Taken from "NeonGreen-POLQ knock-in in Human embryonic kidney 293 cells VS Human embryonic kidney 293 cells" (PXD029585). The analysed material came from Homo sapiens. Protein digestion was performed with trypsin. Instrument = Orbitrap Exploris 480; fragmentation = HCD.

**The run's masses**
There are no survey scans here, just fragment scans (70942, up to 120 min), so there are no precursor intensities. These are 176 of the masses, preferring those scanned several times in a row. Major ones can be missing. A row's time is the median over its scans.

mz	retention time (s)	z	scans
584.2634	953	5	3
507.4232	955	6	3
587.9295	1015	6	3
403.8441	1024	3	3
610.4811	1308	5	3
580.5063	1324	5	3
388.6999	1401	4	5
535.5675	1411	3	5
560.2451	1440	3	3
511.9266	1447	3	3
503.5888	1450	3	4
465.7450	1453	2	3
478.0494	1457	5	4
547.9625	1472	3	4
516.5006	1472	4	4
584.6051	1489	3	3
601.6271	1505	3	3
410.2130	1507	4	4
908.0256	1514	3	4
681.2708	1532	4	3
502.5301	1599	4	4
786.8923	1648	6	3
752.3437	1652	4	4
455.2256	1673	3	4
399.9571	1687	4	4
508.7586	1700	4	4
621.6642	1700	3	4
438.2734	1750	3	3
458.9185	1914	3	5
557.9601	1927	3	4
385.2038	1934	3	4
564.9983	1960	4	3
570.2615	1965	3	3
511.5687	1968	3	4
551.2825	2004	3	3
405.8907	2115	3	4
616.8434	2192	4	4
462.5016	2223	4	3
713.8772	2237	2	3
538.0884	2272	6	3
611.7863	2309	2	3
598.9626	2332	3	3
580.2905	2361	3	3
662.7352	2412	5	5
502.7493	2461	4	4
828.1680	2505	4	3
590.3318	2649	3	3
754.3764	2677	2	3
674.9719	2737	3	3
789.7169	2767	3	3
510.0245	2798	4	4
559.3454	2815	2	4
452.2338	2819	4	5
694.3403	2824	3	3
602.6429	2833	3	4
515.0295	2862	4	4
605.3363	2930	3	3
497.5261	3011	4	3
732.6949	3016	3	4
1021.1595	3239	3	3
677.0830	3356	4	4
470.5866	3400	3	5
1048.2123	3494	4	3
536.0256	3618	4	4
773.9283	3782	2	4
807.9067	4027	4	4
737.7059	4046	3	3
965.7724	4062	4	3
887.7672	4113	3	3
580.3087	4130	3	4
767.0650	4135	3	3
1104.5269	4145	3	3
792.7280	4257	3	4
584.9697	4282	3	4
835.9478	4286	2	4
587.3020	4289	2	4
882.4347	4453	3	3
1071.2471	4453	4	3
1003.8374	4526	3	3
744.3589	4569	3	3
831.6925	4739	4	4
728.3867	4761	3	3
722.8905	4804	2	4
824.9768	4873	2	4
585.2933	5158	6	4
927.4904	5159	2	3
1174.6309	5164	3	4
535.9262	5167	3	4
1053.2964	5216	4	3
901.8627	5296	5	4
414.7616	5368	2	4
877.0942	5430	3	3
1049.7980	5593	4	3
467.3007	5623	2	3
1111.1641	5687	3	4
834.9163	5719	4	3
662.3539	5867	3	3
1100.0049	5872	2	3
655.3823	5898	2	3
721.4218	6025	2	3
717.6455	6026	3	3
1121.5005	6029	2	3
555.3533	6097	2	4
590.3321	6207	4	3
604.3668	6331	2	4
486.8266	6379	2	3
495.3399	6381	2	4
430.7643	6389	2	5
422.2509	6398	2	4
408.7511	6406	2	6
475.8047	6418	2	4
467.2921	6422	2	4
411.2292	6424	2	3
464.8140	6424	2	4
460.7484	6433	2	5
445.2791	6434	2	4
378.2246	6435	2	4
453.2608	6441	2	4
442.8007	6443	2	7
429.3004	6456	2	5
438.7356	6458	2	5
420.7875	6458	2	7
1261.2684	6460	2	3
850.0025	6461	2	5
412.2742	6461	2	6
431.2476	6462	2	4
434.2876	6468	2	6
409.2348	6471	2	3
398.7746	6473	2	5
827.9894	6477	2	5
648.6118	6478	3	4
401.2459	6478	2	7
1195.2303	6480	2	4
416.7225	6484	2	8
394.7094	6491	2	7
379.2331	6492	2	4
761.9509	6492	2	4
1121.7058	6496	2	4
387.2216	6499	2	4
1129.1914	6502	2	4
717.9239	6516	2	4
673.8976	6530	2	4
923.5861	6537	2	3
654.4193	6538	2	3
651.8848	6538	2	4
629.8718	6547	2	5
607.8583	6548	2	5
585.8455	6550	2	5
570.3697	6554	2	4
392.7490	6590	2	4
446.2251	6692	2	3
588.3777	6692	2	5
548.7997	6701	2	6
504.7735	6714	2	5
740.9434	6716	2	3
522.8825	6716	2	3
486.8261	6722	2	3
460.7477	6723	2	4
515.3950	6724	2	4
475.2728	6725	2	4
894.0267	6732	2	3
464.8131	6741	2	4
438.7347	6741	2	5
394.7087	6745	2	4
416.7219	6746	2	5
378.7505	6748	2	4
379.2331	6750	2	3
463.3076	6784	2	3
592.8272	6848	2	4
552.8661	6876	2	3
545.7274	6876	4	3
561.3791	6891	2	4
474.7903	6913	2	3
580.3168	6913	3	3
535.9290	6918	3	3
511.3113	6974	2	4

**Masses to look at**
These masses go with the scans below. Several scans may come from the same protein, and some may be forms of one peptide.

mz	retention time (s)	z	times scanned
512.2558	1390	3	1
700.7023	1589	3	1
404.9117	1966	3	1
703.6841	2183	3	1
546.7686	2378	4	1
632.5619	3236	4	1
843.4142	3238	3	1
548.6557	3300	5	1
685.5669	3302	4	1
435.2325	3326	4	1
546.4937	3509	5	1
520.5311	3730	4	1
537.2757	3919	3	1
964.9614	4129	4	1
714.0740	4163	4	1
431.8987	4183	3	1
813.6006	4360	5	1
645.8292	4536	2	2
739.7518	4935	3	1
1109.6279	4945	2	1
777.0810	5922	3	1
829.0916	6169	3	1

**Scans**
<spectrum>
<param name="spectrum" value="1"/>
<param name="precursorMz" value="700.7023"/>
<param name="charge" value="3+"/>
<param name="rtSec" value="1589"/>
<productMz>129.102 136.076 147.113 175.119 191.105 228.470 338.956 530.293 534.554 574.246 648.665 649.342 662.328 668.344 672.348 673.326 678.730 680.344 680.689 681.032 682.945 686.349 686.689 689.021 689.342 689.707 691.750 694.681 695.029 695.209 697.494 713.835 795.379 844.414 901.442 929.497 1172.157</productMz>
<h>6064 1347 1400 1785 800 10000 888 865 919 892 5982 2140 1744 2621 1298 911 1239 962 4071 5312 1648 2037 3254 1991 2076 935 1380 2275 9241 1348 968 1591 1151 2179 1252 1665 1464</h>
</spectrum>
Best match: no peptide assigned

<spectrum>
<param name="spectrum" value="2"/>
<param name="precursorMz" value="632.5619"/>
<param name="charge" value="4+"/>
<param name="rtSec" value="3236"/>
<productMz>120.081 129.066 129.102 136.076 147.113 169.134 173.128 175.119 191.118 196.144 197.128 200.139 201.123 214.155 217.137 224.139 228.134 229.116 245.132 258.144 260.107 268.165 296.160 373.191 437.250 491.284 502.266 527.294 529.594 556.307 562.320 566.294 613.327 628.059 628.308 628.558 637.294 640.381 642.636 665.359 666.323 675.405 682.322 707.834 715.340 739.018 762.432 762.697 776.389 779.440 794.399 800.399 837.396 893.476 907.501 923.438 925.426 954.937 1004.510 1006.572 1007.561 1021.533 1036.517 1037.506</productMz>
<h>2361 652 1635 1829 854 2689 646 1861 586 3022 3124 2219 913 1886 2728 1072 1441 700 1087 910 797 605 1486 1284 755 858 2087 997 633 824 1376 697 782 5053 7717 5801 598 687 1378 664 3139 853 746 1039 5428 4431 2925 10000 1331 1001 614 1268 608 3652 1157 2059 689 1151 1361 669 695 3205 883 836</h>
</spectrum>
Best match: QLAAFAPREEGRYDEEVEVYR
P(correct): 99%
Source protein: Transmembrane protein 201 (TMEM201, Q5SNT2)
Interpreted peaks:
mz,ion
120.081,F immonium
136.076,Y immonium
175.119,y1
201.123,internal EV-CO
214.155,a2
224.139,b2-H2O
229.116,internal EV
296.160,b3-NH3
437.250,y3
566.294,y4
628.059,prec-H2O^4
628.308,prec-NH3^4
628.558,prec-NH3^4 13C
642.636,y15^3
665.359,y5
666.323,y16^3
707.834,y11^2
715.340,y17^3
739.018,y18^3
762.697,y19^3
776.389,y6-H2O
794.399,y6
800.399,y20^3
923.438,y7
954.937,y15-NH3^2

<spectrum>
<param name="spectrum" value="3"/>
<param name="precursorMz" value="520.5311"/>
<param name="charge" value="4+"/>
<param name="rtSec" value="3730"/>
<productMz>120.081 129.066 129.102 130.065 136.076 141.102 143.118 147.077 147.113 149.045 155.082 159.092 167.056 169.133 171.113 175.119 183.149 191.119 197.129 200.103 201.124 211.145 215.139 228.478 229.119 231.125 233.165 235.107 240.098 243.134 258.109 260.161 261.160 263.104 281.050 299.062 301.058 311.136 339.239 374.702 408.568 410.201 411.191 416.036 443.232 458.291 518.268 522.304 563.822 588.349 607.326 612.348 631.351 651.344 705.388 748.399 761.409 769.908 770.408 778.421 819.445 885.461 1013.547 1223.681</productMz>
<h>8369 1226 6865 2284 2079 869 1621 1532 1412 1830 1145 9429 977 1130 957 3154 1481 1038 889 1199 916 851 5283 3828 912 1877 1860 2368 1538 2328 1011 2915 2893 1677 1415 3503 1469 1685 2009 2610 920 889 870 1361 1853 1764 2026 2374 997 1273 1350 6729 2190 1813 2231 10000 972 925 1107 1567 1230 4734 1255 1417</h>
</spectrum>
Best match: LEQAVEWPLKHPESFIR
P(correct): 99%
Source protein: ATPase family gene 2 protein homolog A (AFG2A, Q8NB90)
Interpreted peaks:
mz,ion
120.081,F immonium
143.118,internal AV-CO
159.092,W immonium
171.113,internal AV
175.119,y1
183.149,internal PL-CO
200.103,internal QA
201.124,internal VE-CO
211.145,internal PL
215.139,a2
229.119,internal VE
233.165,internal FI-CO
235.107,internal SF
240.098,internal EQ-H2O
243.134,b2
258.109,internal EQ
261.160,internal FI
339.239,internal PLK
374.702,y6^2
408.568,y10^3
443.232,y7^2
522.304,y4
563.822,y9^2
612.348,y10^2
651.344,y5
705.388,y11^2
748.399,y6
769.908,y12^2
770.408,b13-H2O^2
819.445,y13^2
885.461,y7
1013.547,y8
1223.681,y10

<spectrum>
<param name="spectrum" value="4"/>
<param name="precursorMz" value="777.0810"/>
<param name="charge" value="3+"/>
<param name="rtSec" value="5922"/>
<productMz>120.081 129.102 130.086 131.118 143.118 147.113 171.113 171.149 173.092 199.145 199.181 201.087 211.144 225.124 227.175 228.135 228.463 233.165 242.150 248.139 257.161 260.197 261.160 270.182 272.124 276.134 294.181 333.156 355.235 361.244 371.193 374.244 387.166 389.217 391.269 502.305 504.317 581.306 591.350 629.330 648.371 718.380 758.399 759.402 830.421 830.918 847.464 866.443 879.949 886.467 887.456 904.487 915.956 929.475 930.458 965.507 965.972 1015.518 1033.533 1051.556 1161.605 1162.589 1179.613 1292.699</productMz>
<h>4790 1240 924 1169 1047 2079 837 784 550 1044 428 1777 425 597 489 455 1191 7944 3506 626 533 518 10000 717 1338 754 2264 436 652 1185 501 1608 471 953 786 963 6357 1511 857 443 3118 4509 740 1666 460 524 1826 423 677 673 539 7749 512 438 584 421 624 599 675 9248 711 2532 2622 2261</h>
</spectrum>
Best match: GLLCGLGAGVAEAVVVVCPMETIK
P(correct): 60%
Source protein: Tricarboxylate transport protein, mitochondrial (SLC25A1, P53007), if the peptide is right
Interpreted peaks:
mz,ion
129.102,y1-H2O
130.086,y1-NH3
143.118,a2
147.113,y1
171.113,b2
260.197,y2
361.244,y3
718.380,y6
1292.699,b15-H2O

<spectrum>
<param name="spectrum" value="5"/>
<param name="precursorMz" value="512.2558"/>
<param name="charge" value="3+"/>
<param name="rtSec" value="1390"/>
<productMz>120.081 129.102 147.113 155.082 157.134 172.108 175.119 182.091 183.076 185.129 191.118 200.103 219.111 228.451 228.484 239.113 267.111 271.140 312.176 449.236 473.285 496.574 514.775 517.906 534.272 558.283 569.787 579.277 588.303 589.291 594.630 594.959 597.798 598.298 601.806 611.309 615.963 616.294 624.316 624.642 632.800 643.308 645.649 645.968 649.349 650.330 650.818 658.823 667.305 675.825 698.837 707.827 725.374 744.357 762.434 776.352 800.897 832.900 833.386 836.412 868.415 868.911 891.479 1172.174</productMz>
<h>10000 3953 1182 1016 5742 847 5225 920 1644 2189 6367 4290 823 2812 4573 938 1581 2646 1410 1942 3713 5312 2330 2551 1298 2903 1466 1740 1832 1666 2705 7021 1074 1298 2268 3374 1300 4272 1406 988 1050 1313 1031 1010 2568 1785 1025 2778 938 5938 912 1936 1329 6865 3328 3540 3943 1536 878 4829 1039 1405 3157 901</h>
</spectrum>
Best match: AFNSSHELSIHHR
P(correct): 99%
Source protein: Zinc finger protein 607 (ZNF607, Q96SK3)
Interpreted peaks:
mz,ion
120.081,F immonium
175.119,y1
191.118,a2
219.111,b2
312.176,y2
449.236,y3
514.775,y8^2
558.283,y9^2
601.806,y10^2
649.349,y5
658.823,y11^2
762.434,y6
891.479,y7

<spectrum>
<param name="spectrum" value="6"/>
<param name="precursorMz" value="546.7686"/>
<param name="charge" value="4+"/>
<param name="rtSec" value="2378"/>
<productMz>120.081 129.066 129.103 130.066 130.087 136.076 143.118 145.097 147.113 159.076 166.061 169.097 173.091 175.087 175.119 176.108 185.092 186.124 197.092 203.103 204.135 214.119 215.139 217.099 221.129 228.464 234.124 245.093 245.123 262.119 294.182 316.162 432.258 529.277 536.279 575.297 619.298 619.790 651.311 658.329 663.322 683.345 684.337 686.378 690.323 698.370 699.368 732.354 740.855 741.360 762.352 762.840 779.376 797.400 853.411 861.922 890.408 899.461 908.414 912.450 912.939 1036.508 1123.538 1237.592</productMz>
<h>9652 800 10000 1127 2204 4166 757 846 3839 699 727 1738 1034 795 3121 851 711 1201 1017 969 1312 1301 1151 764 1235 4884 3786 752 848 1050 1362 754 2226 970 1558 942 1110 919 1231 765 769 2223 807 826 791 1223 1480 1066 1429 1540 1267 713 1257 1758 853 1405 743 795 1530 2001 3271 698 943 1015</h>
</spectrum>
Best match: VNFTEIDKNSKEQDNQFK
P(correct): 99%
Source protein: ATPase family gene 2 protein homolog A (AFG2A, Q8NB90)
Interpreted peaks:
mz,ion
120.081,F immonium
129.103,y1-H2O
130.087,y1-NH3
147.113,y1
186.124,a2
197.092,b2-NH3
214.119,b2
234.124,internal NF-CO
262.119,internal NF
294.182,y2
536.279,y4
619.298,y10^2
651.311,y5
683.345,y11^2
732.354,y12-NH3^2
740.855,y12^2
741.360,y12^2 13C
762.352,y6-NH3
779.376,y6
797.400,y13^2
853.411,y14-NH3^2
861.922,y14^2
890.408,y7-H2O
908.414,y7
912.450,y15^2
1036.508,y8
1123.538,y9
1237.592,y10

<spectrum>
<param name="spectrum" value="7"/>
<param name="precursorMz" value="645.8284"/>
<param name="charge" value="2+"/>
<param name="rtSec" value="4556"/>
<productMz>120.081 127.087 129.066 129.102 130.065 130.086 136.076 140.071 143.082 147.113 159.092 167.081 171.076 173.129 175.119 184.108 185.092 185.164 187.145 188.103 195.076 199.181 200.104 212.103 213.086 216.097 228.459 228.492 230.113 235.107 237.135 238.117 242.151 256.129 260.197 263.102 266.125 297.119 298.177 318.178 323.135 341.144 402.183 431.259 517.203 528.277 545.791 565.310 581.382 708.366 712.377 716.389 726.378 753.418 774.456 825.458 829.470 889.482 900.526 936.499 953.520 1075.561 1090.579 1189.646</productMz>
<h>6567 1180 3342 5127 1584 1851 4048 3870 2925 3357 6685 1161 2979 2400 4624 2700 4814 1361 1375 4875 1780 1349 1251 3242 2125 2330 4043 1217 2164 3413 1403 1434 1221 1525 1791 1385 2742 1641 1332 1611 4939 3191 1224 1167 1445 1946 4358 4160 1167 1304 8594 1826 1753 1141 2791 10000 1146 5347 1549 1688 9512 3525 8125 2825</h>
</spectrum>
Best match: NTWDCGLQILK
P(correct): 99%
Source protein: Tricarboxylate transport protein, mitochondrial (SLC25A1, P53007)
Interpreted peaks:
mz,ion
129.102,y1-H2O
130.086,y1-NH3
147.113,y1
159.092,W immonium
188.103,a2
216.097,b2
260.197,y2
517.203,b4
774.456,y7
889.482,y8
1075.561,y9
Probable co-eluting peptide: QTQATTLVHQIFGGYLR, 3+, precursor 645.01. Ions: y1 175.119, b2 230.113, y5 565.310, y6 712.377, y7 825.458, y8 953.520, y9 1090.579, y10 1189.646

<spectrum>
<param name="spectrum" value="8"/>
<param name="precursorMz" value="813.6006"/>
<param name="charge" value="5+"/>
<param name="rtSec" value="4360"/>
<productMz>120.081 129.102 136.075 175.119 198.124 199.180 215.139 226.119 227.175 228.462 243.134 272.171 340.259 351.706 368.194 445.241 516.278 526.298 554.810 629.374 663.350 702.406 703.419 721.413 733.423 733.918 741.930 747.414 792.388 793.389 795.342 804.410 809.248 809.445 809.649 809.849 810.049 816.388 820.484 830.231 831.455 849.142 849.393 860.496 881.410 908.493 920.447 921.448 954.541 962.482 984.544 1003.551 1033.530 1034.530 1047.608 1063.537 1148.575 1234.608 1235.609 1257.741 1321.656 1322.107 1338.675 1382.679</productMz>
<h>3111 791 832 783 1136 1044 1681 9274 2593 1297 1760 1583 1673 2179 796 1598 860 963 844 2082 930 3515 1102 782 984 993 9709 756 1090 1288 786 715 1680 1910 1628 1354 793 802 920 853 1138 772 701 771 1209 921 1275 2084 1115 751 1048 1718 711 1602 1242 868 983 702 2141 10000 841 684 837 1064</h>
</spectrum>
Best match: LLLFPSPPGEAPTTPSSSDEHSPHNGSLFTMEPPHVPR as its M+1 isotope
P(correct): 50%
Other contenders: LLLFPSPPGEAPTTPSSSDEHSPHN[+0.9840]GSLFTMEPPHVPR (confidence 10%)
Deamidation and a 13C precursor both add about 1 Da.
Source protein: Transmembrane protein 201 (TMEM201, Q5SNT2), if the peptide is right
Interpreted peaks for the first candidate:
mz,ion
120.081,F immonium
175.119,y1
199.180,a2
227.175,b2
272.171,y2
340.259,b3
351.706,y6^2
702.406,y6
831.455,y7
881.410,y24^3
962.482,y8
1063.537,y9

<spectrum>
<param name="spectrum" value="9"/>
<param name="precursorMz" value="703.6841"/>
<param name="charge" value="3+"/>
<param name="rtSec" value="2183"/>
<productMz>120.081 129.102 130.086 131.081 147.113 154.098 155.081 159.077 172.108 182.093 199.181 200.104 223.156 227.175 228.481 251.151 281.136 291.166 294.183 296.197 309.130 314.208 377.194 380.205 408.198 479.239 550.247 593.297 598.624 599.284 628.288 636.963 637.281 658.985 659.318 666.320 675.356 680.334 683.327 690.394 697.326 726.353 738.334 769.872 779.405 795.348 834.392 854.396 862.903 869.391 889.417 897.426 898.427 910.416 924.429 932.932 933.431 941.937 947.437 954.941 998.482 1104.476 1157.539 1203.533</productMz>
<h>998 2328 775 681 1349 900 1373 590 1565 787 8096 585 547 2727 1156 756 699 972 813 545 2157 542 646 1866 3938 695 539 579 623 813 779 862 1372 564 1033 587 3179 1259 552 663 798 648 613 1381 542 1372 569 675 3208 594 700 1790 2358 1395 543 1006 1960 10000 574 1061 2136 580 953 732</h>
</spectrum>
Best match: ILSAGESSHRYEVSGQNFK
P(correct): 99%
Source protein: Zinc finger protein 594 (ZNF594, Q96JF6)
Interpreted peaks:
mz,ion
120.081,F immonium
129.102,y1-H2O
130.086,y1-NH3
131.081,internal SA-CO
147.113,y1
159.077,internal SA
199.181,a2
227.175,b2
294.183,y2
296.197,b3-H2O
314.208,b3
599.284,y16^3
680.334,y6
726.353,y12^2
769.872,y13^2
779.405,y7
834.392,y14^2
854.396,y15-NH3^2
862.903,y15^2
889.417,y16-H2O^2
898.427,y16^2
932.932,y17-H2O^2
933.431,y17-NH3^2
941.937,y17^2
998.482,y18^2

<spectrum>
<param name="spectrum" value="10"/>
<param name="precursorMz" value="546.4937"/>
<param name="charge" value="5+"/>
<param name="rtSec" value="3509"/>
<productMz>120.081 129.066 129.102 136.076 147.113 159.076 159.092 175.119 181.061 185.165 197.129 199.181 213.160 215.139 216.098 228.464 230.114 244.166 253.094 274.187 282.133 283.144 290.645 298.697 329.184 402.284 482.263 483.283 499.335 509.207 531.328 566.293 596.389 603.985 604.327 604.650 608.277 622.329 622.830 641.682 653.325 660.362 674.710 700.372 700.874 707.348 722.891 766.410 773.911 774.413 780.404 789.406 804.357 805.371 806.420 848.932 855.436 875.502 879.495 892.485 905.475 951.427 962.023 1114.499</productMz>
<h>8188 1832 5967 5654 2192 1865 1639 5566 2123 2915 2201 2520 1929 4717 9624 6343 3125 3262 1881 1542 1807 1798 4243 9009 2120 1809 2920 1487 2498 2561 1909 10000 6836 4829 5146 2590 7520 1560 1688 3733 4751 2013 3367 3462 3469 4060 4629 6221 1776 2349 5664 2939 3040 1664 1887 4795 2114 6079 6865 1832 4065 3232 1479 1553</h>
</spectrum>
Best match: AGHDQVVVLLHDVRDVSVEEEKVR
P(correct): 99%
Source protein: Cytochrome b-245 chaperone 1 (CYBC1, Q9BQA9)
Interpreted peaks:
mz,ion
129.066,b2
175.119,y1
274.187,y2
402.284,y3
482.263,y12^3
509.207,b5
531.328,y4
566.293,y14^3
603.985,y15^3
608.277,b6
641.682,y16^3
660.362,y5
674.710,y17^3
707.348,b7
722.891,y12^2
780.404,y13^2
789.406,y6
806.420,b8
848.932,y14^2
905.475,y15^2
962.023,y16^2

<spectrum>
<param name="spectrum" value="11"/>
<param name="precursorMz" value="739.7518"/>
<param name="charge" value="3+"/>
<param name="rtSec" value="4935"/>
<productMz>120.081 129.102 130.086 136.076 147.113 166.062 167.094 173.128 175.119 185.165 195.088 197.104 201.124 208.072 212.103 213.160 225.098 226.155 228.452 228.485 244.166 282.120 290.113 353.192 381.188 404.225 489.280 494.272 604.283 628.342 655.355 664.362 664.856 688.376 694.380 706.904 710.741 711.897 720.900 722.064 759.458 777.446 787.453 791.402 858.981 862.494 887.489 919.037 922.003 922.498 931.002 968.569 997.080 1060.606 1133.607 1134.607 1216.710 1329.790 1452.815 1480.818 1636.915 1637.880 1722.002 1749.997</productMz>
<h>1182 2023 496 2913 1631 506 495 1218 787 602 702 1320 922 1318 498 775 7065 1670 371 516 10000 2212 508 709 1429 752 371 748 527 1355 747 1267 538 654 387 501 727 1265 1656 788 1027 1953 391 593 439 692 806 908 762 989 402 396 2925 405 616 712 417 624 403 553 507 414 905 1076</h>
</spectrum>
Best match: SHGVLGLYRGLSSLLYGSIPK
P(correct): 99%
Source protein: Tricarboxylate transport protein, mitochondrial (SLC25A1, P53007)
Interpreted peaks:
mz,ion
129.102,y1-H2O
130.086,y1-NH3
136.076,Y immonium
147.113,y1
167.094,internal HG-CO
173.128,internal LS-CO
185.165,internal VL-CO
195.088,internal HG
197.104,a2
201.124,internal LS
213.160,internal VL
225.098,b2
226.155,y2-H2O
244.166,y2
282.120,b3
353.192,a4
381.188,b4
489.280,y9^2
494.272,b5
655.355,b13-H2O^2
664.362,y6
710.741,y20^3
711.897,b14-H2O^2
720.900,b14^2
777.446,y7
858.981,b16^2
862.494,y16^2
887.489,b17^2
919.037,y17^2
922.003,b18-H2O^2
922.498,b18-NH3^2
931.002,b18^2
968.569,y18^2
997.080,y19^2
1216.710,y12-H2O

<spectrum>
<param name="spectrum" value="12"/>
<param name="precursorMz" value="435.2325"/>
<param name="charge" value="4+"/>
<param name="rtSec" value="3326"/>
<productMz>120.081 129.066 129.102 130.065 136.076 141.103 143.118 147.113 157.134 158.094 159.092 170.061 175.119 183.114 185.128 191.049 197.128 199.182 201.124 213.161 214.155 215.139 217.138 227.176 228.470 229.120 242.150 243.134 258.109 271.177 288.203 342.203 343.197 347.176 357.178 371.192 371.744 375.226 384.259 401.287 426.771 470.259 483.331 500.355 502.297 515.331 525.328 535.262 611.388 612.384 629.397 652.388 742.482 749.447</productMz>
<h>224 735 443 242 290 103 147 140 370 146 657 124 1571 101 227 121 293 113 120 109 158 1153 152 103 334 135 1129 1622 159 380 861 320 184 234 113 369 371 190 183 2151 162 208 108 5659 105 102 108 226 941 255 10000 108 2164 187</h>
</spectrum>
Best match: NRDTVYDMLVEILR as its M+1 isotope
P(correct): 85%
Interpreted peaks:
mz,ion
136.076,Y immonium
158.094,y1-NH3
175.119,y1
183.114,internal TV-H2O
199.182,internal IL-CO
201.124,internal TV
213.161,internal LV
215.139,internal EI-CO
227.176,internal IL
229.120,internal VE
243.134,internal EI
271.177,y2-NH3
288.203,y2
342.203,internal LVE
371.744,y6^2
384.259,y3-NH3
401.287,y3
611.388,y5-H2O
629.397,y5
742.482,y6

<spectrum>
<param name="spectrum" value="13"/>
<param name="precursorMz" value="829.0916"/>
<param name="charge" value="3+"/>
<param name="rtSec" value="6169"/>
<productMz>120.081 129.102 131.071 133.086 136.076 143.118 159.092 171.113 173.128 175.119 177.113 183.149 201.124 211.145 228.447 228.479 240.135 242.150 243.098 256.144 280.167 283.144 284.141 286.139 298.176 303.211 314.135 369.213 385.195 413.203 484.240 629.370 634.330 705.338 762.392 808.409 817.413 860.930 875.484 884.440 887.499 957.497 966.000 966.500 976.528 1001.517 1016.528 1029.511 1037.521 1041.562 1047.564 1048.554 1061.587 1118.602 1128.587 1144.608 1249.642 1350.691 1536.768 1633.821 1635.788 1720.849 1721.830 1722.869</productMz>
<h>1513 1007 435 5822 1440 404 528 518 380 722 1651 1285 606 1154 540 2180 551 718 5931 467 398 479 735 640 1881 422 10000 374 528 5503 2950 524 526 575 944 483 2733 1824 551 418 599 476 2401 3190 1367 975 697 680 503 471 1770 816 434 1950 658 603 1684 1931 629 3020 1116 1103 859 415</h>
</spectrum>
Best match: [+42.0106]-AEAVAAPISPWTMAATIQAMERK
P(correct): 99%
Source protein: Zinc finger protein 746 (ZNF746, Q6NUN9)
Interpreted peaks:
mz,ion
129.102,y1-H2O
143.118,internal AV-CO
159.092,W immonium
171.113,internal AV
173.128,internal IS-CO
183.149,internal PI-CO
201.124,internal IS
211.145,internal PI
240.135,internal AAP
242.150,internal IQ
243.098,b2
256.144,internal PW-CO
280.167,internal PIS-H2O
284.141,internal PW
286.139,a3
298.176,internal PIS
303.211,y2
314.135,b3
369.213,internal APIS
413.203,b4
484.240,b5
634.330,y5
762.392,y6
808.409,y14-H2O^2
817.413,y14^2
860.930,y15^2
875.484,y7
966.000,y17^2
966.500,y17^2 13C
976.528,y8
1001.517,y18^2
1047.564,y9
1118.602,y10
1249.642,y11
1350.691,y12
1536.768,y13
1633.821,y14
1720.849,y15

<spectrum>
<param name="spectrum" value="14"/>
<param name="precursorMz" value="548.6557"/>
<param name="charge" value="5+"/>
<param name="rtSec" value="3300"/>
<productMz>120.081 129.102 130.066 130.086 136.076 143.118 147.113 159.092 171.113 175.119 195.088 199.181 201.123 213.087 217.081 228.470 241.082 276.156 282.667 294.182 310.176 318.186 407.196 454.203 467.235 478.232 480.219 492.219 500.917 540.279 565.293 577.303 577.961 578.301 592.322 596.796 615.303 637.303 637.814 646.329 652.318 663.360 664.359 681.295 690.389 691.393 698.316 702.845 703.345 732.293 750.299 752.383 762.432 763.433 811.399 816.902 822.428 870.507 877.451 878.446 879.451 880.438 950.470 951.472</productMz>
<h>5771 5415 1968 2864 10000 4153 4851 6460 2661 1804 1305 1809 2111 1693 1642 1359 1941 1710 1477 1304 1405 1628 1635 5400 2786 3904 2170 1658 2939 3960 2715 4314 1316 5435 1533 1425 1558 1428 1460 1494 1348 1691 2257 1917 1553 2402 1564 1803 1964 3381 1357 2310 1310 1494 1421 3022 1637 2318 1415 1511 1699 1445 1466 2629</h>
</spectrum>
Best match: EEGRYDEEVEVYRHHLEQMYK
P(correct): 90%
Source protein: Transmembrane protein 201 (TMEM201, Q5SNT2)
Interpreted peaks:
mz,ion
129.102,y1-H2O
130.086,y1-NH3
136.076,Y immonium
147.113,y1
241.082,b2-H2O
310.176,y2
454.203,b4-H2O
492.219,internal GRYD
577.961,y13^3
681.295,y5-NH3
698.316,y5
702.845,y10^2
703.345,y10^2 13C
732.293,b6-H2O
750.299,b6
752.383,y11^2
811.399,y6
816.902,y12^2
Probable co-eluting peptide: GLGHQVATDALVAMEK, 3+, precursor 547.28. Ions: b2 171.113, y2 276.156, y3 407.196, y4 478.232, y5 577.303, b6 592.322, b7 663.360, y6 690.389, b10 950.470

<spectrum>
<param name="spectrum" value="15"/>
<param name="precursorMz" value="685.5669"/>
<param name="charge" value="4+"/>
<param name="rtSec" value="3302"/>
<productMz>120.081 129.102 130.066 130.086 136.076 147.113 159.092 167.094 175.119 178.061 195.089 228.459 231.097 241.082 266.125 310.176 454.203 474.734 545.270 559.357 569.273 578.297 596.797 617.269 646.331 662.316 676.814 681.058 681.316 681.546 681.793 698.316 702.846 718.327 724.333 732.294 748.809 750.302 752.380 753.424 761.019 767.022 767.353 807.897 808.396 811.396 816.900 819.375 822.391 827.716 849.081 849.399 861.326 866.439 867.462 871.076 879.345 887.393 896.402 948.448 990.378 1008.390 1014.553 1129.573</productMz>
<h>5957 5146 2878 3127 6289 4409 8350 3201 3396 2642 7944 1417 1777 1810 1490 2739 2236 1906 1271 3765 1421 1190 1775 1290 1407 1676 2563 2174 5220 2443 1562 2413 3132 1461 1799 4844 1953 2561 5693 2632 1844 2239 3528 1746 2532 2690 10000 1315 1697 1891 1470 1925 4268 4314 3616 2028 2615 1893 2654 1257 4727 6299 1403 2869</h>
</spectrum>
Same neutral mass as scan 14, in a different charge state and at about the same time. The peaks in common include that scan's b6, y1, y2, y5, y6, y10^2, y11^2 and y12^2.
Best match: EEGRYDEEVEVYRHHLEQMYK
P(correct): 99%
Source protein: Transmembrane protein 201 (TMEM201, Q5SNT2)
Interpreted peaks:
mz,ion
129.102,y1-H2O
130.086,y1-NH3
136.076,Y immonium
147.113,y1
231.097,a2
241.082,b2-H2O
310.176,y2
454.203,b4-H2O
474.734,y7^2
569.273,y4
617.269,b5-H2O
681.058,prec-H2O^4
681.316,b16^3
698.316,y5
702.846,y10^2
724.333,b17^3
732.294,b6-H2O
750.302,b6
752.380,y11^2
767.022,b18^3
767.353,b18^3 13C
807.897,y12-H2O^2
808.396,y12-NH3^2
811.396,y6
816.900,y12^2
827.716,y19^3
861.326,b7-H2O
866.439,y13^2
879.345,b7
887.393,b14-H2O^2
896.402,b14^2
948.448,y7
990.378,b8-H2O
1008.390,b8

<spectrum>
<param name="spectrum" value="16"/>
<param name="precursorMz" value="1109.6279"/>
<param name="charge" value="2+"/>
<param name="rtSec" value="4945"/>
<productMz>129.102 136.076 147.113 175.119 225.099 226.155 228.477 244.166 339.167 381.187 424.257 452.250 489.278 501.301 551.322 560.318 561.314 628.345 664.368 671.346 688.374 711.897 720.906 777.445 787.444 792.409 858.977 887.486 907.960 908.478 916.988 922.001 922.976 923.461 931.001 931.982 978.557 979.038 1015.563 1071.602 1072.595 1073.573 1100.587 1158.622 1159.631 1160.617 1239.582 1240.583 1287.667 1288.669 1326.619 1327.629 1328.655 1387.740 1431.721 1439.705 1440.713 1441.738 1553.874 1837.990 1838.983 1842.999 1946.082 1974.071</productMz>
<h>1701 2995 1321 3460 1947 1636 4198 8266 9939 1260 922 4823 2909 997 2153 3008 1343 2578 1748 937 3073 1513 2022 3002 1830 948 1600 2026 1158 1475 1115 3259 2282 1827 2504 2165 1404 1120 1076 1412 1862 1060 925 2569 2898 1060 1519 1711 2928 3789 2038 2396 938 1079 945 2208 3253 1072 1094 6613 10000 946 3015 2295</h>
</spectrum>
Best match: SHGVLGLYRGLSSLLYGSIPK as its M+1 isotope
P(correct): 98%
Source protein: Tricarboxylate transport protein, mitochondrial (SLC25A1, P53007)
Interpreted peaks:
mz,ion
129.102,y1-H2O
136.076,Y immonium
147.113,y1
225.099,b2
226.155,y2-H2O
244.166,y2
381.187,b4
501.301,y5
664.368,b7
711.897,b14-H2O^2
720.906,b14^2
777.445,y7
858.977,b16^2
887.486,b17^2
922.001,b18-H2O^2
931.001,b18^2
978.557,b19-H2O^2
979.038,b19-NH3^2
1553.874,b15
1842.999,b18-H2O
1946.082,a19
1974.071,b19

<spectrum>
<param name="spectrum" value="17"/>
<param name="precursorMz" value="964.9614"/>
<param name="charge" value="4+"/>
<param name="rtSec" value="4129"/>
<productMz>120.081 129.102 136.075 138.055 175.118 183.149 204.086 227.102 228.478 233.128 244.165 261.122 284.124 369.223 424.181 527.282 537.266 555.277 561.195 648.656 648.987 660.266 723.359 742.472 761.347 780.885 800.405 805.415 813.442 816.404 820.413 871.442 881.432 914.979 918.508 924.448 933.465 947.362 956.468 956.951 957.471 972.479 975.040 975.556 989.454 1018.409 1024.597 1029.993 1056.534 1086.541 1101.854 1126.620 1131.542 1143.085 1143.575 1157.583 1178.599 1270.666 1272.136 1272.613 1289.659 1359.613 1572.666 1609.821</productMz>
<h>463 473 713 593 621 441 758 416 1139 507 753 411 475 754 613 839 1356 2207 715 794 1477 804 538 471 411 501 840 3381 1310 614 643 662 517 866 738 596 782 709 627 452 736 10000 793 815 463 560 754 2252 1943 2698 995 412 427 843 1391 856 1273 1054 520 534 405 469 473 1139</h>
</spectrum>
Best match: TGPEGLPYSSPDNGEAILDPSQAPRPFNEPCKYPGR
P(correct): 90%
Source protein: Zinc finger protein 746 (ZNF746, Q6NUN9)
Interpreted peaks:
mz,ion
120.081,F immonium
136.075,Y immonium
175.118,y1
227.102,internal PE
233.128,internal PY-CO
261.122,internal PY
284.124,internal GPE
424.181,b5-H2O
527.282,a6
537.266,b6-H2O
555.277,b6
648.656,y17^3
648.987,y17^3 13C
723.359,y6
780.885,y13^2
816.404,y14^2
820.413,y7
871.442,y15-H2O^2
924.448,y25^3
972.479,y17^2
989.454,b10
1029.993,y18^2
1086.541,y19^2
1143.085,y20^2
1178.599,y21^2
1572.666,b16

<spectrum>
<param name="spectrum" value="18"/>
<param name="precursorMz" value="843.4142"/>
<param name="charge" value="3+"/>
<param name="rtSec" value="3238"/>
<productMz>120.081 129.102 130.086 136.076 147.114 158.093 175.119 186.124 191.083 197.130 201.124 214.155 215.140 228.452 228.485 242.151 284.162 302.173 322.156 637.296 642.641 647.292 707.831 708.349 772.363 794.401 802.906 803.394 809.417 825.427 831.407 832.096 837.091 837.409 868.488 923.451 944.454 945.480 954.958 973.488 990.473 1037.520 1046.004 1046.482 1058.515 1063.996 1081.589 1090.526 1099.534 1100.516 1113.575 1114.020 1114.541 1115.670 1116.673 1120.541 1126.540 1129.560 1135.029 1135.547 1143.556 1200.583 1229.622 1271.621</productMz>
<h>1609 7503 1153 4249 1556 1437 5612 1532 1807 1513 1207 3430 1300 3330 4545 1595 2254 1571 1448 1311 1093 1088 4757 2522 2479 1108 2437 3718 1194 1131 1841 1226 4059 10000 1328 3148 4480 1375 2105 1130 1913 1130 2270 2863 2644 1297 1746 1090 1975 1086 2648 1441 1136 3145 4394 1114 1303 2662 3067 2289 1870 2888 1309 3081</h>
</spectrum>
Best match: QLAAFAPREEGRYDEEVEVYR as its M+1 isotope
P(correct): 75%
Source protein: Transmembrane protein 201 (TMEM201, Q5SNT2), if the peptide is right
Interpreted peaks:
mz,ion
120.081,F immonium
136.076,Y immonium
158.093,y1-NH3
175.119,y1
214.155,a2
242.151,b2
707.831,y11^2
772.363,y12^2
794.401,y6
802.906,b14^2
837.091,prec-H2O^3
837.409,prec-NH3^3
923.451,y7
954.958,y15-NH3^2
990.473,y16-NH3^2
1046.004,b18^2
1063.996,y17-NH3^2
1099.534,y18-NH3^2
1113.575,b10
1135.029,y19-NH3^2
1143.556,y19^2

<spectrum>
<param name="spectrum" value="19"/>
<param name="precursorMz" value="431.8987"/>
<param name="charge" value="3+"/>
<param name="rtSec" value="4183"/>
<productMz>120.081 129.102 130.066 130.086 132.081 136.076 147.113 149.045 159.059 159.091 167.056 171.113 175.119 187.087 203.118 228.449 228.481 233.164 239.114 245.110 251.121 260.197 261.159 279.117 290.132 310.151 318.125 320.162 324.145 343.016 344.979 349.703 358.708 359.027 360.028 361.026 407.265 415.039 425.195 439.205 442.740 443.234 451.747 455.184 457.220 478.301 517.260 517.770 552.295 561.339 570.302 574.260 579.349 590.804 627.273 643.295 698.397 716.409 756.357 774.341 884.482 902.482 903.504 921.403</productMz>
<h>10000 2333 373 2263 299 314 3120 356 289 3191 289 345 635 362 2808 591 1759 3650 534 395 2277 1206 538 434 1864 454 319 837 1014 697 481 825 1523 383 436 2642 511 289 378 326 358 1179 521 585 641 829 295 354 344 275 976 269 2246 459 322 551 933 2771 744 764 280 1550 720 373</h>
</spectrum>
Best match: LFMWHTAFLK
P(correct): 99%
Source protein: Zinc finger protein 594 (ZNF594, Q96JF6)
Interpreted peaks:
mz,ion
120.081,F immonium
129.102,y1-H2O
130.086,y1-NH3
147.113,y1
159.091,W immonium
233.164,a2
239.114,internal HT
251.121,internal FM-CO
260.197,y2
261.159,b2
279.117,internal FM
290.132,internal MW-CO
310.151,internal HTA
318.125,internal MW
320.162,internal TAF
324.145,internal WH
349.703,y6-H2O^2
358.708,y6^2
407.265,y3
425.195,internal WHT
442.740,y7-H2O^2
443.234,y7-NH3^2
451.747,y7^2
455.184,internal MWH
457.220,internal HTAF
478.301,y4
561.339,y5-H2O
579.349,y5
590.804,y9^2
698.397,y6-H2O
716.409,y6
884.482,y7-H2O
902.482,y7

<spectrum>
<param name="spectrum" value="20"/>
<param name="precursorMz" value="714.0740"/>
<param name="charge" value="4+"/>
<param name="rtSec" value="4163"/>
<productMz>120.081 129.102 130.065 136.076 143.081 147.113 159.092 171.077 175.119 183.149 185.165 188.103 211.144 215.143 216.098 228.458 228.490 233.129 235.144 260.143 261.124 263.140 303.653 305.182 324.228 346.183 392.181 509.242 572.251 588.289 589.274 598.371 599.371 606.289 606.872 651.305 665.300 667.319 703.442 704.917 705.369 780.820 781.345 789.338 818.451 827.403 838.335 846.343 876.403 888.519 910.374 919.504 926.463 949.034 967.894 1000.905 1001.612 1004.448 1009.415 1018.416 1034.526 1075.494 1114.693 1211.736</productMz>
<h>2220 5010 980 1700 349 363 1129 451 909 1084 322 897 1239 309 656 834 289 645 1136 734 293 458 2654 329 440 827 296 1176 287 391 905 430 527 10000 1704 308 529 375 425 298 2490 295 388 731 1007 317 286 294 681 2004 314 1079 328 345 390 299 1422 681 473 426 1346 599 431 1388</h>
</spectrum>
Best match: MKPTHT[-18.0106]M[+15.9949]VNCWFCNQDTLVPYGNR
P(correct): 15%
Other contenders: MKPT[-18.0106]HTM[+15.9949]VNCWFCNQDTLVPYGNR (confidence 15%)
The site of the modification is ambiguous.
Source protein: Transmembrane protein 201 (TMEM201, Q5SNT2), if the peptide is right
Interpreted peaks for the first candidate:
mz,ion
120.081,F immonium
136.076,Y immonium
159.092,W immonium
175.119,y1
233.129,internal PY-CO
260.143,b2
261.124,internal PY
303.653,y5^2
346.183,y3
509.242,y4
589.274,y5-NH3
705.369,y6
780.820,b13-NH3^2
789.338,b13^2
818.451,y7
846.343,b14^2
910.374,b15^2
919.504,y8
967.894,b16^2
1009.415,b17-H2O^2
1018.416,b17^2
1034.526,y9

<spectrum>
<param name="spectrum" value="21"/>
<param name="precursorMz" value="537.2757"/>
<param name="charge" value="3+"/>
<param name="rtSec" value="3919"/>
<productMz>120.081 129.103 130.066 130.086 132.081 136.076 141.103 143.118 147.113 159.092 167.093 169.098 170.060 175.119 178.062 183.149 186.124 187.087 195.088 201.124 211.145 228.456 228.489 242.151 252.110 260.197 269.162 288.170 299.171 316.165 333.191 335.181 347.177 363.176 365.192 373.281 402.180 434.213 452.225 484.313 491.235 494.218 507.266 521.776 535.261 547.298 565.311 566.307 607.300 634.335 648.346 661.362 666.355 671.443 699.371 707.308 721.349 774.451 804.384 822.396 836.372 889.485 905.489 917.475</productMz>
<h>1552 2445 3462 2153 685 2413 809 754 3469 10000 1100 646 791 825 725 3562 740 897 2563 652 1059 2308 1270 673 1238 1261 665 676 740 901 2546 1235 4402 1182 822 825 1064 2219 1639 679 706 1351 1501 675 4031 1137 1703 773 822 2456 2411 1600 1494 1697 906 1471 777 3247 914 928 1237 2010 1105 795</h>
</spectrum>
Compared with scan 7, this peptide measures about 319.16 Da heavier. Recurring here: that scan's y1, y2, y7 and y8. Shifted by that mass: that scan's b2 to 535.261 (b4 here), b4 to 836.372 (b6 here).
Best match: YRNTWDCGLQILK
P(correct): 99%
Source protein: Tricarboxylate transport protein, mitochondrial (SLC25A1, P53007)
Interpreted peaks:
mz,ion
129.103,y1-H2O
130.086,y1-NH3
136.076,Y immonium
147.113,y1
159.092,W immonium
260.197,y2
299.171,internal GLQ
373.281,y3
402.180,internal NTW
434.213,b3
484.313,y4-NH3
507.266,a4
535.261,b4
671.443,y6
721.349,b5
774.451,y7
836.372,b6
889.485,y8
Probable co-eluting peptide: GHGLSITPLPAGHMIGGTIWK, 4+, precursor 536.54. Ions: b2 195.088, b3 252.110, y2 333.191, b4 365.192, b5 452.225, b6 565.311, y6 661.362, b7 666.355, y8 905.489

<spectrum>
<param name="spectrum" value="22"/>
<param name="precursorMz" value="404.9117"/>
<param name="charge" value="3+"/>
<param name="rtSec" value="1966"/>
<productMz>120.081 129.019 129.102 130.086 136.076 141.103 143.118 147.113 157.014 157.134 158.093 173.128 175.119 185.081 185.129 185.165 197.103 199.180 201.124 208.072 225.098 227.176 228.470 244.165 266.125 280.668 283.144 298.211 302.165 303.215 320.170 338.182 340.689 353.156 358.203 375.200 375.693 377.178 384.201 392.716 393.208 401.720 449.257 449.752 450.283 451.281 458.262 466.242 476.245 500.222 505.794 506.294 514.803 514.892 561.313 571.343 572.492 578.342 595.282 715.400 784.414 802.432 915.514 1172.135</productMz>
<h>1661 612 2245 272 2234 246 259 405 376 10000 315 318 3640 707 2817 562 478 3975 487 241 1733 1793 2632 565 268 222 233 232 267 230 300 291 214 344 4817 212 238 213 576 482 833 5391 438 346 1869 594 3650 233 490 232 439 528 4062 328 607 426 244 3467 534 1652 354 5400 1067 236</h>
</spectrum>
Best match: ALLLSHQFKR
P(correct): 99%
Source protein: Transmembrane protein 201 (TMEM201, Q5SNT2)
Interpreted peaks:
mz,ion
120.081,F immonium
157.134,a2
158.093,y1-NH3
173.128,internal LS-CO
175.119,y1
185.129,b2
197.103,internal SH-CO
199.180,internal LL-CO
201.124,internal LS
225.098,internal SH
227.176,internal LL
266.125,internal HQ
298.211,b3
303.215,y2
320.170,internal LSH-H2O
338.182,internal LSH
353.156,internal SHQ
358.203,y5^2
392.716,y6-H2O^2
393.208,y6-NH3^2
401.720,y6^2
449.257,y7-H2O^2
449.752,y7-NH3^2
450.283,y3
458.262,y7^2
466.242,internal LSHQ
500.222,internal SHQF
505.794,y8-H2O^2
506.294,y8-NH3^2
514.803,y8^2
561.313,y4-NH3
571.343,y9^2
578.342,y4
715.400,y5
784.414,y6-H2O
802.432,y6
915.514,y7

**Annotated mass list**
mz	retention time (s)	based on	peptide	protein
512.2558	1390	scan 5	AFNSSHELSIHHR	ZNF607
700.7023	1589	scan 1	unknown	-
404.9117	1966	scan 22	ALLLSHQFKR	TMEM201
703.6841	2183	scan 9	ILSAGESSHRYEVSGQNFK	ZNF594
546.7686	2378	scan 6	VNFTEIDKNSKEQDNQFK	AFG2A
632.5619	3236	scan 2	QLAAFAPREEGRYDEEVEVYR	TMEM201
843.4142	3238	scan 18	QLAAFAPREEGRYDEEVEVYR as its M+1 isotope (uncertain)	TMEM201, if the peptide is right
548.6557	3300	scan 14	EEGRYDEEVEVYRHHLEQMYK	TMEM201
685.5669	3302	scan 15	EEGRYDEEVEVYRHHLEQMYK	TMEM201
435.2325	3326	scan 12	NRDTVYDMLVEILR as its M+1 isotope	-
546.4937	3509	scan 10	AGHDQVVVLLHDVRDVSVEEEKVR	CYBC1
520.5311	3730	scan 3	LEQAVEWPLKHPESFIR	AFG2A
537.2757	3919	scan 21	YRNTWDCGLQILK	SLC25A1
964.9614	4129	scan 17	TGPEGLPYSSPDNGEAILDPSQAPRPFNEPCKYPGR	ZNF746
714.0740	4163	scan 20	MKPTHT[-18.0106]M[+15.9949]VNCWFCNQDTLVPYGNR (only a guess)	TMEM201, if the peptide is right
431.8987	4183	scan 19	LFMWHTAFLK	ZNF594
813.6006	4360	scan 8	LLLFPSPPGEAPTTPSSSDEHSPHNGSLFTMEPPHVPR as its M+1 isotope (only a guess)	TMEM201, if the peptide is right
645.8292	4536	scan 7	NTWDCGLQILK	SLC25A1
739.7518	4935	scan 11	SHGVLGLYRGLSSLLYGSIPK	SLC25A1
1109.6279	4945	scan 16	SHGVLGLYRGLSSLLYGSIPK as its M+1 isotope	SLC25A1
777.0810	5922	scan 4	GLLCGLGAGVAEAVVVVCPMETIK (uncertain)	SLC25A1, if the peptide is right
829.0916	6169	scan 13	[+42.0106]-AEAVAAPISPWTMAATIQAMERK	ZNF746

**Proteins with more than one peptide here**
- Scans 2, 14, 15 and 22: 3 peptides of Transmembrane protein 201 (TMEM201, Q5SNT2). These scans cover residues 134-162 and 184-193 of its 666 residues. Scans 8, 18 and 20 may belong here too.
- Scans 3 and 6: 2 peptides of ATPase family gene 2 protein homolog A (AFG2A, Q8NB90). These scans cover residues 332-349 and 639-655 of its 893 residues.
- Scans 7, 11, 16 and 21: 3 peptides of Tricarboxylate transport protein, mitochondrial (SLC25A1, P53007). These scans cover residues 77-97 and 256-268 of its 311 residues. Scan 4 may belong here too.
- Scans 9 and 19: 2 peptides of Zinc finger protein 594 (ZNF594, Q96JF6). These scans cover residues 91-109 and 716-725 of its 807 residues.
- Scans 13 and 17: 2 peptides of Zinc finger protein 746 (ZNF746, Q6NUN9). These scans cover residues 2-24 and 395-430 of its 644 residues.